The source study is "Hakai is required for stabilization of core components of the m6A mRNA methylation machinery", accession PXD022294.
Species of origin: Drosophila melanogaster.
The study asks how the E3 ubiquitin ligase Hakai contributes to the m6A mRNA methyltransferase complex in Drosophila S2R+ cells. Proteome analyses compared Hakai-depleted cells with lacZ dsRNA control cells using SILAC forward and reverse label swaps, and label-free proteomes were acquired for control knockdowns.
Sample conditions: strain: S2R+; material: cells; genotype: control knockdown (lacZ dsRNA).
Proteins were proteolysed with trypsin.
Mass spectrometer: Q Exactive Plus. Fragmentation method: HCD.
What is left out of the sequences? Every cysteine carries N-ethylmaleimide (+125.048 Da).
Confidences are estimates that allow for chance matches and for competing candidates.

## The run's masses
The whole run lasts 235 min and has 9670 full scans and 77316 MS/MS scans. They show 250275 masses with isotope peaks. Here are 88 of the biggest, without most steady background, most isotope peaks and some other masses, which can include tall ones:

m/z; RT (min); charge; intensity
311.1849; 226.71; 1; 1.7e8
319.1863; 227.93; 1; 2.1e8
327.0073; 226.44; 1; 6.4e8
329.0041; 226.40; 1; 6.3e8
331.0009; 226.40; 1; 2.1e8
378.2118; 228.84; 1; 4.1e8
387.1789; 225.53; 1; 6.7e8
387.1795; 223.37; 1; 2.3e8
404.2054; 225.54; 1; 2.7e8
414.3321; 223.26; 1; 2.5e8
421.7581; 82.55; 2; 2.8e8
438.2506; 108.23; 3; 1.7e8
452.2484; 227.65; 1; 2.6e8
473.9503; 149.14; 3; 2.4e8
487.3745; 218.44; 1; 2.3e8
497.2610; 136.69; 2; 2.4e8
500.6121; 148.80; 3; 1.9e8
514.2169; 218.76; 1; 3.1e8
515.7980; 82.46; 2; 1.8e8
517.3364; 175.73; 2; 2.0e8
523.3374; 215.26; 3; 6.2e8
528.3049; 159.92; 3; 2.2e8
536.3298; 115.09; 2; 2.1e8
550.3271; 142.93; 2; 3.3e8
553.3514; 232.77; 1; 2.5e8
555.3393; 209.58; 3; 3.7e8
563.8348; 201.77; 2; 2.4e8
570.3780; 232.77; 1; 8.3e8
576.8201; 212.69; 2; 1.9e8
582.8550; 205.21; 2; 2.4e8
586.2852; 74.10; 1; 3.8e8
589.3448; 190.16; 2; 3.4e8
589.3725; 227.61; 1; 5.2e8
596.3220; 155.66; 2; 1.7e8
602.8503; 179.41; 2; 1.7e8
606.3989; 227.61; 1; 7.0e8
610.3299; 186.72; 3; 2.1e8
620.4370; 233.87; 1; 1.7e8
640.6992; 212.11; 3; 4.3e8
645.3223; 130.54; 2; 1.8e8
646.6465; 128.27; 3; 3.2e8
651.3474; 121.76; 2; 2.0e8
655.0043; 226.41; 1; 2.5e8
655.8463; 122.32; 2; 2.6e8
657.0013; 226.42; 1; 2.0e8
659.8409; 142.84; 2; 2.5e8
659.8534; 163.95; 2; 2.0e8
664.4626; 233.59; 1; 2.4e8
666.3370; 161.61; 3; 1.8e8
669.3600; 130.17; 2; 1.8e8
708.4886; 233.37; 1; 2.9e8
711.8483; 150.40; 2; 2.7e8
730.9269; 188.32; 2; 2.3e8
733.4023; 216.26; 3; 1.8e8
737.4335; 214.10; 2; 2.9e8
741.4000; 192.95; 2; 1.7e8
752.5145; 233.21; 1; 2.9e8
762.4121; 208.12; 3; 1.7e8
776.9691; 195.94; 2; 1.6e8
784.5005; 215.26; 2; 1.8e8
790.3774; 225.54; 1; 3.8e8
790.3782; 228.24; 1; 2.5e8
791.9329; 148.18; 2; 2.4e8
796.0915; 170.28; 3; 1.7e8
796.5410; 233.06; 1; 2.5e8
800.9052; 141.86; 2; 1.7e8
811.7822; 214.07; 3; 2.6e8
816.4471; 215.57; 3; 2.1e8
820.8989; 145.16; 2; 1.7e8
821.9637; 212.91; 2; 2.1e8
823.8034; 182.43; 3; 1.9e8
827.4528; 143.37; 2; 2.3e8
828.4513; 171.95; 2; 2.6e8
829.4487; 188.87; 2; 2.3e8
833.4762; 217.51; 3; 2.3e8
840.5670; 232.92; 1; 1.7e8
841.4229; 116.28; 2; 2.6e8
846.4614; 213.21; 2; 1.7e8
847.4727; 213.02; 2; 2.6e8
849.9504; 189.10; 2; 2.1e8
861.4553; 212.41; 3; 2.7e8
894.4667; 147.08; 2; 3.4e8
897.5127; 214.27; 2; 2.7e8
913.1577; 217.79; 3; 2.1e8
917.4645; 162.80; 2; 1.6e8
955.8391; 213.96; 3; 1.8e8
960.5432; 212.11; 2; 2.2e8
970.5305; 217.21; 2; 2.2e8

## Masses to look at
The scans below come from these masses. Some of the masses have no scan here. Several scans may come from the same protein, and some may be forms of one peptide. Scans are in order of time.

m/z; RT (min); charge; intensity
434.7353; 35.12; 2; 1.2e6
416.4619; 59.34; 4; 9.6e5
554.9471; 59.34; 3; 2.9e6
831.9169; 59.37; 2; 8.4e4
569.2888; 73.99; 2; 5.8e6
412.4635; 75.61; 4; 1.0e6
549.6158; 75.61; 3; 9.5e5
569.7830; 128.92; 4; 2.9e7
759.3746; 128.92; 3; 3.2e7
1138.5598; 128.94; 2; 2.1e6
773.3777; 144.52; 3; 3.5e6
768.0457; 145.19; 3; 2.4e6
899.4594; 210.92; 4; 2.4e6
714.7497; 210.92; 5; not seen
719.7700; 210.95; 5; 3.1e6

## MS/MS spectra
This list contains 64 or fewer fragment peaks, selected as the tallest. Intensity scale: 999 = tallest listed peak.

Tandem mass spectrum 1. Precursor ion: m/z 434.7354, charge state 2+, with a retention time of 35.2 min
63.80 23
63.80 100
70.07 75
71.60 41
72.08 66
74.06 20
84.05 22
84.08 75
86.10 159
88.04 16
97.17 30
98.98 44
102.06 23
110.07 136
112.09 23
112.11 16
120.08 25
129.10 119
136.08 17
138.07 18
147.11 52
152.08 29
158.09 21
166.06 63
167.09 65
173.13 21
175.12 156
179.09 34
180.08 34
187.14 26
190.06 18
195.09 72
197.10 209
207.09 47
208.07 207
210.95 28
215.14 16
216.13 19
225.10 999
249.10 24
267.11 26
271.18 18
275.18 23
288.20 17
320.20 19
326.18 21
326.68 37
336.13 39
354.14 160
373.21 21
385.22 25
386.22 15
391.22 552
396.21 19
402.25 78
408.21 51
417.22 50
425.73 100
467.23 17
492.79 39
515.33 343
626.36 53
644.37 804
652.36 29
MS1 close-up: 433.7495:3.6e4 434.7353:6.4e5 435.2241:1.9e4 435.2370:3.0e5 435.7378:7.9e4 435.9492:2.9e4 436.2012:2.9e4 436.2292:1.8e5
Rank 1: SHEINLR (99%)
Identified fragments:
84.05,immonium E-H2O
86.10,immonium L/I
102.06,immonium E
110.07,immonium H
112.09,immonium R-NH3
158.09,y1-NH3
175.12,y1
197.10,a2
207.09,b2-H2O
225.10,b2
249.10,HE-H2O internal
267.11,HE internal
271.18,y2-NH3
288.20,y2
336.13,b3-H2O
354.14,b3
385.22,y3-NH3
391.22,y6++
402.25,y3
425.73,precursor-H2O++
467.23,b4
515.33,y4
626.36,y5-H2O
644.37,y5

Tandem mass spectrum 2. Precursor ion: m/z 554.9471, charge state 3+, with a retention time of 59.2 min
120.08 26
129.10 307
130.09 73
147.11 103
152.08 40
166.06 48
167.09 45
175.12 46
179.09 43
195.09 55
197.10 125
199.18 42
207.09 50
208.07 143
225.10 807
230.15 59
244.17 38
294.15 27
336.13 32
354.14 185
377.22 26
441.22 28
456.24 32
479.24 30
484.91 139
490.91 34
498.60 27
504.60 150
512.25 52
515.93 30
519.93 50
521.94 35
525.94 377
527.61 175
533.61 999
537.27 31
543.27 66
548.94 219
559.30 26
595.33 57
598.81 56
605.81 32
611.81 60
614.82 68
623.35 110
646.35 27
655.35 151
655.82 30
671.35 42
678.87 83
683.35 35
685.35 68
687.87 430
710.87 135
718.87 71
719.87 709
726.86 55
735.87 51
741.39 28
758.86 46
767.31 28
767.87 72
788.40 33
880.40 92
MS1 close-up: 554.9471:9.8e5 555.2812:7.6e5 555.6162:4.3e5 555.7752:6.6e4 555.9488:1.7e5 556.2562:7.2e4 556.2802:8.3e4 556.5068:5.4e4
Relative to scan 1, the neutral mass is about 794.36 Da heavier. Recurring here: scan 1's b2 and b3. Shifted by that mass, divided by the ion's charge: scan 1's y6++ to 788.40 (y12++ here).
Rank 1: SHEINLRDKEFM[Oxidation]K (99%)
Identified fragments:
120.08,immonium F
129.10,y1-H2O
130.09,y1-NH3
147.11,y1
197.10,a2
207.09,b2-H2O
225.10,b2
230.15,y2-CH4SO
294.15,y2
336.13,b3-H2O
354.14,b3
377.22,y3-CH4SO
441.22,y3
525.94,y12+++
533.61,precursor-CH4SO+++
548.94,precursor-H2O+++
598.81,y9++
611.81,b10++
623.35,y10-CH4SO++
646.35,y10-H2O++
655.35,y10++
685.35,b11++
687.87,y11-CH4SO++
710.87,y11-H2O++
719.87,y11++
758.86,b12++
788.40,y12++

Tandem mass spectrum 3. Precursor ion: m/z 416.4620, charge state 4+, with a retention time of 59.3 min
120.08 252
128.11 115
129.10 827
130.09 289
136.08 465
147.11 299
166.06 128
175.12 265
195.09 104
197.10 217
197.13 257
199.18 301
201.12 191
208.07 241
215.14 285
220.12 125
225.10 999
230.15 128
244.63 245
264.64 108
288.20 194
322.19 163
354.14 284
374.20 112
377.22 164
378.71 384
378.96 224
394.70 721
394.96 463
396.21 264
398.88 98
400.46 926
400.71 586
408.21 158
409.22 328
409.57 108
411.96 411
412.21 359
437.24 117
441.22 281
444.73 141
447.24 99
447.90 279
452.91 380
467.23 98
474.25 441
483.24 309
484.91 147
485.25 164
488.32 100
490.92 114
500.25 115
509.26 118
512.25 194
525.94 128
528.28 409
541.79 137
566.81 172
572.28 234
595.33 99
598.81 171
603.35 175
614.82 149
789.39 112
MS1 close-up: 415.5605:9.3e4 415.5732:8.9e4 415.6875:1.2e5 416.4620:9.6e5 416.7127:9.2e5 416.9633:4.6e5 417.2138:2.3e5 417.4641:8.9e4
Same neutral mass as scan 2, in a different charge state and at about the same time. Shared peaks include that scan's b2, b3, y1, y3, y9++ and y12+++.
Rank 1: SHEINLRDKEFM[Oxidation]K (99%)
Identified fragments:
120.08,immonium F
129.10,y1-H2O
130.09,y1-NH3
147.11,y1
197.10,a2
225.10,b2
230.15,y2-CH4SO
354.14,b3
377.22,y3-CH4SO
394.70,y12++++
394.96,y12++++ isotope
400.46,precursor-CH4SO++++
400.71,precursor-CH4SO++++ isotope
408.21,b10+++
411.96,precursor-H2O++++
412.21,precursor-NH3++++
437.24,y10+++
441.22,y3
467.23,b4
483.24,b8++
485.25,y7++
525.94,y12+++
541.79,y8++
566.81,y9-CH4SO++
598.81,y9++

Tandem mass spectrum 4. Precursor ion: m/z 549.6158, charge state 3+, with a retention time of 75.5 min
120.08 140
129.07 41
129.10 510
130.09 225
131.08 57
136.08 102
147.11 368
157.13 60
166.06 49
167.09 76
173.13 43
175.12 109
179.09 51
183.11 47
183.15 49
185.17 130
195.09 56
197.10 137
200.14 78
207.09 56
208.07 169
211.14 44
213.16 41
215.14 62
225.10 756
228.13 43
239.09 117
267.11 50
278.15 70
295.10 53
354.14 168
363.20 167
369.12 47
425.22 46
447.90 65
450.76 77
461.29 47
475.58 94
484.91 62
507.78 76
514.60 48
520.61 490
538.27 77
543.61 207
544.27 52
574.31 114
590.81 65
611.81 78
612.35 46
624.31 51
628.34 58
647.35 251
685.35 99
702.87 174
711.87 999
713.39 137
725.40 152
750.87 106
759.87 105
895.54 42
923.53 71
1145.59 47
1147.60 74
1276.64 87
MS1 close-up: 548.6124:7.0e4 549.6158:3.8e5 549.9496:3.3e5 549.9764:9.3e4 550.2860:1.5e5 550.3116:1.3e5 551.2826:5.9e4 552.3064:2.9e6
Relative to scan 3, this peptide measures about 15.99 Da lighter. Recurring here: that scan's b2, b3 and y1. Shifted by that mass, divided by the ion's charge: that scan's y3 to 425.22, y9++ to 590.81, y12+++ to 520.61.
Rank 1: SHEINLRDKEFMK (99%)
Identified fragments:
120.08,immonium F
129.10,y1-H2O
130.09,y1-NH3
147.11,y1
197.10,a2
200.14,IN-CO internal
207.09,b2-H2O
225.10,b2
228.13,IN internal
267.11,HE internal
278.15,y2
354.14,b3
425.22,y3
520.61,y12+++
543.61,precursor-H2O+++
590.81,y9++
611.81,b10++
647.35,y10++
685.35,b11++
702.87,y11-H2O++
711.87,y11++
750.87,b12++

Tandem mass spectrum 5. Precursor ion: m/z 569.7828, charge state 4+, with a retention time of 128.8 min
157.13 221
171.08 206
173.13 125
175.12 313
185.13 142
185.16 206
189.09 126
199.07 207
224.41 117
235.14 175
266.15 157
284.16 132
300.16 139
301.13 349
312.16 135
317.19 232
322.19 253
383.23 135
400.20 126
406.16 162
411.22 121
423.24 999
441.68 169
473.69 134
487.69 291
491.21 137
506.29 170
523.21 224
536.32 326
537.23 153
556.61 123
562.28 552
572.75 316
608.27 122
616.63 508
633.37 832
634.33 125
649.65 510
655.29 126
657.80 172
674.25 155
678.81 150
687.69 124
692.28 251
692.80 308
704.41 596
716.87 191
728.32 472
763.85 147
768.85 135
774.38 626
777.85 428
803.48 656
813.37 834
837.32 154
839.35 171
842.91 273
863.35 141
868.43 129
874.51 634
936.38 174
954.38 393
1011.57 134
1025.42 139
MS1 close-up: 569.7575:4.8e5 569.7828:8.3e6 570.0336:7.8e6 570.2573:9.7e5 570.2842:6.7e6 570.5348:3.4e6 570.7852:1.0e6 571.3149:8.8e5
Rank 1: ESIVYHDGSNYHAVAPLTFR (99%)
Identified fragments:
175.12,y1
189.09,a2
199.07,b2-H2O
301.13,YH internal
312.16,b3-H2O
317.19,y5++
322.19,y2
383.23,APLT internal
400.20,VYH internal
411.22,b4-H2O
423.24,y3
506.29,y9++
536.32,y4
562.28,y15+++
616.63,y16+++
633.37,y5
649.65,y17+++
692.80,b12-H2O++
704.41,y6
716.87,y13++
728.32,b13-H2O++
774.38,y14++
777.85,b14-H2O++
803.48,y7
813.37,b15-H2O++
842.91,y15++
874.51,y8
1011.57,y9

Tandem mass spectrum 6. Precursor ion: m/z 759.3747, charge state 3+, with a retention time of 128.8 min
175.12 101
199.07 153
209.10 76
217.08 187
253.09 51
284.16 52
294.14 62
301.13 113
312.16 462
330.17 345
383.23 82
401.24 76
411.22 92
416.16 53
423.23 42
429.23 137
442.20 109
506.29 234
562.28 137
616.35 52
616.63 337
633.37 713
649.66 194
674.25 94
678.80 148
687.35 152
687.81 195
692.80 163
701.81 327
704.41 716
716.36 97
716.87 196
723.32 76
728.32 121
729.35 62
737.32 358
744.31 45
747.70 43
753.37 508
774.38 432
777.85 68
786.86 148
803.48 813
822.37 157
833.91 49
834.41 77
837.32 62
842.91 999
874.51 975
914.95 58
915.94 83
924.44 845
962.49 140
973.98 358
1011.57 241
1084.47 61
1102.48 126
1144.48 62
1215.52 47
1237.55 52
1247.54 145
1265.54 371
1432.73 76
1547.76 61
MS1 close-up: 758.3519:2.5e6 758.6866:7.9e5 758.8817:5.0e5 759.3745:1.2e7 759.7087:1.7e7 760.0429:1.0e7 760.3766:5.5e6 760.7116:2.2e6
Same neutral mass as scan 5, in a different charge state and at about the same time. Recurring here: that scan's y7, y8, y9, y9++, y13++, y14++, y15++ and y17+++.
Rank 1: ESIVYHDGSNYHAVAPLTFR (99%)
Identified fragments:
175.12,y1
199.07,b2-H2O
209.10,HA internal
217.08,b2
253.09,HD internal
301.13,YH internal
312.16,b3-H2O
330.17,b3
383.23,APLT internal
401.24,a4
411.22,b4-H2O
416.16,YHD internal
423.23,y3
429.23,b4
506.29,y9++
616.35,y5-NH3
633.37,y5
649.66,y17+++
687.35,y18+++
692.80,b12-H2O++
701.81,b12++
704.41,y6
716.36,y19+++
716.87,y13++
728.32,b13-H2O++
729.35,b6
737.32,b13++
753.37,precursor-H2O+++
774.38,y14++
777.85,b14-H2O++
786.86,b14++
803.48,y7
822.37,b15++
833.91,y15-H2O++
834.41,y15-NH3++
842.91,y15++
874.51,y8
915.94,y16-NH3++
924.44,y16++
973.98,y17++
1011.57,y9
1084.47,b10-H2O
1102.48,b10
1237.55,a11
1247.54,b11-H2O
1265.54,b11
1432.73,y13
1547.76,y14

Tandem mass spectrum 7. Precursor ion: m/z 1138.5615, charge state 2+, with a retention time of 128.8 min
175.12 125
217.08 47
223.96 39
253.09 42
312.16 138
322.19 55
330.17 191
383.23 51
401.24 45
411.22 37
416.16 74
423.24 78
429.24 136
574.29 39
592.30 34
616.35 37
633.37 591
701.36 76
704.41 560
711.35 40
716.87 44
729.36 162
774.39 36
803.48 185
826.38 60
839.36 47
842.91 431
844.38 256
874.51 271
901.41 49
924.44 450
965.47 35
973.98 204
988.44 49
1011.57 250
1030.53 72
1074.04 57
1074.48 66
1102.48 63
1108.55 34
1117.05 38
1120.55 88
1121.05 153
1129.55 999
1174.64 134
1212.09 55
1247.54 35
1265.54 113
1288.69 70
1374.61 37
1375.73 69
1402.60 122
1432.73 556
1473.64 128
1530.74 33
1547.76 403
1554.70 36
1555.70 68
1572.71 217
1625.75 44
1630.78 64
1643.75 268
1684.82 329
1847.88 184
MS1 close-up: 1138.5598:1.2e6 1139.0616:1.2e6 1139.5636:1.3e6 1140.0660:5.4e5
The same neutral mass as scan 6, at another charge and at about the same time. Recurring here: that scan's y9, y13, y13++, y14, y14++, y15++, y16++ and y17++.
Rank 1: ESIVYHDGSNYHAVAPLTFR (99%)
Identified fragments:
175.12,y1
217.08,b2
253.09,HD internal
312.16,b3-H2O
322.19,y2
330.17,b3
383.23,APLT internal
401.24,a4
411.22,b4-H2O
416.16,YHD internal
423.24,y3
429.24,b4
574.29,b5-H2O
592.30,b5
616.35,y5-NH3
633.37,y5
701.36,a6
704.41,y6
711.35,b6-H2O
716.87,y13++
729.36,b6
774.39,y14++
803.48,y7
826.38,b7-H2O
842.91,y15++
844.38,b7
874.51,y8
901.41,b8
924.44,y16++
965.47,y17-NH3++
973.98,y17++
988.44,b9
1011.57,y9
1030.53,y18++
1074.04,y19++
1074.48,a10
1102.48,b10
1129.55,precursor-H2O++
1174.64,y10
1247.54,b11-H2O
1265.54,b11
1288.69,y11
1374.61,a12
1402.60,b12
1432.73,y13
1473.64,b13
1530.74,y14-NH3
1547.76,y14
1554.70,b14-H2O
1572.71,b14
1643.75,b15
1684.82,y15
1847.88,y16

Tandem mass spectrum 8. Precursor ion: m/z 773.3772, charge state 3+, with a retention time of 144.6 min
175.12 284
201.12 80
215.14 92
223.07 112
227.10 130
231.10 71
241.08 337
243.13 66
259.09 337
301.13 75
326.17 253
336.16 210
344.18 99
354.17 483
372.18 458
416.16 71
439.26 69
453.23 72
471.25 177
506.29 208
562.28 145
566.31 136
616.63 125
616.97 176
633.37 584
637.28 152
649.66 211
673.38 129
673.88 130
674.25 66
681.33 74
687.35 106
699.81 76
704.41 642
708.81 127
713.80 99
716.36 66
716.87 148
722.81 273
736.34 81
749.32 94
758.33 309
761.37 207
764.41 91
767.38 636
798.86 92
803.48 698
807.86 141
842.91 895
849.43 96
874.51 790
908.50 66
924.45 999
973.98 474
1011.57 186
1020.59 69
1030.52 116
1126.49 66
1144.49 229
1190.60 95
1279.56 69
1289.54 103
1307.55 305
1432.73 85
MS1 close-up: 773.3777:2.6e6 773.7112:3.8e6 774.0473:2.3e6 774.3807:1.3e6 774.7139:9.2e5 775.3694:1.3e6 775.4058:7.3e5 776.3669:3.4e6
Against scan 7, the neutral mass is about 42.00 Da heavier. Recurring here: scan 7's y8, y9, y13, y13++, y15++, y16++, y17++ and y18++. Shifted by that mass: that scan's b4 to 471.25, b10 to 1144.49, b11 to 1307.55.
Rank 1: [Acetyl]-ESIVYHDGSNYHAVAPLTFR (65%)
Identified fragments:
175.12,y1
201.12,SI internal
215.14,LT internal
231.10,a2
241.08,b2-H2O
259.09,b2
301.13,YH internal
344.18,a3
354.17,b3-H2O
372.18,b3
416.16,YHD internal
453.23,b4-H2O
471.25,b4
506.29,y9++
633.37,y5
649.66,y17+++
687.35,y18+++
704.41,y6
713.80,b12-H2O++
716.36,y19+++
716.87,y13++
722.81,b12++
749.32,b13-H2O++
758.33,b13++
767.38,precursor-H2O+++
798.86,b14-H2O++
803.48,y7
807.86,b14++
842.91,y15++
874.51,y8
924.45,y16++
973.98,y17++
1011.57,y9
1030.52,y18++
1126.49,b10-H2O
1144.49,b10
1279.56,a11
1289.54,b11-H2O
1307.55,b11
1432.73,y13

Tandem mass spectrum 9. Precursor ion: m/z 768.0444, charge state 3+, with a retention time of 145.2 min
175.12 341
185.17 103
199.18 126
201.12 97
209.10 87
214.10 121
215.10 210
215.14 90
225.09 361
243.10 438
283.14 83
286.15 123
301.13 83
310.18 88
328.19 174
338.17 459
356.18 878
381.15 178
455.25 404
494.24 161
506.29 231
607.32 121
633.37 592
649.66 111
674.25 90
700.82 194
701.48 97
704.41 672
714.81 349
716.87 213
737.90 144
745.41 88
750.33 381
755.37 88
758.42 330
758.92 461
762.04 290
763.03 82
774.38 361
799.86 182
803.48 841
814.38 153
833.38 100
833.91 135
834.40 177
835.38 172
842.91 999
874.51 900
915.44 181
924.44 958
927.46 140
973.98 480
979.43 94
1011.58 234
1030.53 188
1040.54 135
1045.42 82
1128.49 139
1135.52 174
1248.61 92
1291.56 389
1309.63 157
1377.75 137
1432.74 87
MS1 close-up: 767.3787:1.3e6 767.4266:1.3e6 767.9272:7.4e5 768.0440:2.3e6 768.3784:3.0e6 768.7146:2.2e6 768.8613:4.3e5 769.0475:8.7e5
Relative to scan 7, the neutral mass is about 26.00 Da heavier. Recurring here: scan 7's y9, y13, y13++, y14++, y15++, y16++, y17++ and y18++. Shifted by that mass: that scan's b6 to 755.37, b10 to 1128.49, b11 to 1291.56.
Rank 1: [Delta:H(2)C(2)]-ESIVYHDGSNYHAVAPLTFR (90%)
Identified fragments:
175.12,y1
201.12,SI internal
209.10,HA internal
215.10,a2
215.14,LT internal
225.09,b2-H2O
243.10,b2
301.13,YH internal
328.19,a3
338.17,b3-H2O
356.18,b3
455.25,b4
506.29,y9++
633.37,y5
649.66,y17+++
704.41,y6
714.81,b12++
716.87,y13++
750.33,b13++
755.37,b6
762.04,precursor-H2O+++
774.38,y14++
799.86,b14++
803.48,y7
833.91,y15-H2O++
834.40,y15-NH3++
835.38,b15++
842.91,y15++
874.51,y8
915.44,y16-H2O++
924.44,y16++
973.98,y17++
1011.58,y9
1030.53,y18++
1128.49,b10
1291.56,b11
1432.74,y13

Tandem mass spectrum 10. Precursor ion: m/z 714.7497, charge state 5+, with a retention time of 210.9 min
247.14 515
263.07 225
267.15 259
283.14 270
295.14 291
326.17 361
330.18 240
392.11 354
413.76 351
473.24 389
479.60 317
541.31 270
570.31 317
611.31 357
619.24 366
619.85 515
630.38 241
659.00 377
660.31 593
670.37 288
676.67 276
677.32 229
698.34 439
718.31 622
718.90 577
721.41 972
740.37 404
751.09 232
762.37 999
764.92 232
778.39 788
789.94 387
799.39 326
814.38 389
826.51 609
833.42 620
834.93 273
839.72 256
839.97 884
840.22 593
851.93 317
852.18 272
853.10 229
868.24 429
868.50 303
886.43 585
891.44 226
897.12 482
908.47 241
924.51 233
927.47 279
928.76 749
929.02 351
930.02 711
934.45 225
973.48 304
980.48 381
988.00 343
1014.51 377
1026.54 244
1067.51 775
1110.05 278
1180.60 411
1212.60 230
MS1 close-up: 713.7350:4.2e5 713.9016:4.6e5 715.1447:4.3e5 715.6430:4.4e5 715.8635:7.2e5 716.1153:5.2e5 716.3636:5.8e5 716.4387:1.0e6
Rank 1: M[Oxidation]DELNVYDVEFLHGCLNPTVIVIHKDSDGR (90%)
Identified fragments:
263.07,b2
392.11,b3
479.60,y13+++
570.31,y10++
619.24,b5
619.85,y11++
670.37,y12++
677.32,y6
718.31,b6
718.90,y13++
814.38,y7
897.12,y23+++
927.47,y8
1026.54,y9

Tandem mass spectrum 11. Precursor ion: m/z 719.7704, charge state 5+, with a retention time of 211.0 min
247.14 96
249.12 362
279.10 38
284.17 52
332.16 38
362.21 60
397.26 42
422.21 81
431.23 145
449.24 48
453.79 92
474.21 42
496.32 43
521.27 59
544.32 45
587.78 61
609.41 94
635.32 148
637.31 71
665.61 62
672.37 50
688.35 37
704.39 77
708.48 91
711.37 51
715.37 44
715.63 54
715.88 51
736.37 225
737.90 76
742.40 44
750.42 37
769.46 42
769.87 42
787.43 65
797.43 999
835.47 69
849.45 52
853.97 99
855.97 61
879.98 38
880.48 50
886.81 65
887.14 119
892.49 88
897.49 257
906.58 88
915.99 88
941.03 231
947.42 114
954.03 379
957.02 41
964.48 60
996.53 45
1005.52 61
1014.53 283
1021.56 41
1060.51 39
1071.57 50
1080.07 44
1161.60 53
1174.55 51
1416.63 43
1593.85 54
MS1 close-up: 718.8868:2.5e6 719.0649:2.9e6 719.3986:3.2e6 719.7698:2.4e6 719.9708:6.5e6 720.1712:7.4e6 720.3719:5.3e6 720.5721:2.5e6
Rank 1: ATNLRM[Oxidation]DELNVYDVEFLHGCLNPTVIVIHK (90%)
Identified fragments:
284.17,y2
397.26,y3
453.79,y8++
474.21,b8++
496.32,y4
587.78,b10++
609.41,y5
637.31,b11++
708.48,y6
906.58,y8
947.42,b8
1060.51,b9
1071.57,y18-NH3++
1080.07,y18++
1161.60,y19++
1174.55,b10

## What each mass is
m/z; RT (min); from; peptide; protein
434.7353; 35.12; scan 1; SHEINLR; pic
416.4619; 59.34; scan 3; SHEINLRDKEFM[Oxidation]K; pic
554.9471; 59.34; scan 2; SHEINLRDKEFM[Oxidation]K; pic
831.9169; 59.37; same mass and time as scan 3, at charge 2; SHEINLRDKEFM[Oxidation]K; pic
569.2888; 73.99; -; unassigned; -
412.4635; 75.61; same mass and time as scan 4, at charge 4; SHEINLRDKEFMK; pic
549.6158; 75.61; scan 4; SHEINLRDKEFMK; pic
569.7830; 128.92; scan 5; ESIVYHDGSNYHAVAPLTFR; pic
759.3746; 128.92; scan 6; ESIVYHDGSNYHAVAPLTFR; pic
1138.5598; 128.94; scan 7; ESIVYHDGSNYHAVAPLTFR; pic
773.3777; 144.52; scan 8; [Acetyl]-ESIVYHDGSNYHAVAPLTFR (uncertain); pic, if the peptide is right
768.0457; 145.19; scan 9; [Delta:H(2)C(2)]-ESIVYHDGSNYHAVAPLTFR; pic
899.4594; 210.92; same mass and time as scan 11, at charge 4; ATNLRM[Oxidation]DELNVYDVEFLHGCLNPTVIVIHK; pic
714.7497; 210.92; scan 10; M[Oxidation]DELNVYDVEFLHGCLNPTVIVIHKDSDGR; pic
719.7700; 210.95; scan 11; ATNLRM[Oxidation]DELNVYDVEFLHGCLNPTVIVIHK; pic

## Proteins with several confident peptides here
- Scans 1, 2, 3, 4, 5, 6, 7, 9, 10 and 11: 5 peptides of DNA damage-binding protein 1 (pic, Q9XYZ5). These scans cover residues 154-188, 192-204 and 235-254 of its 1140 residues. Scan 8 may belong here too.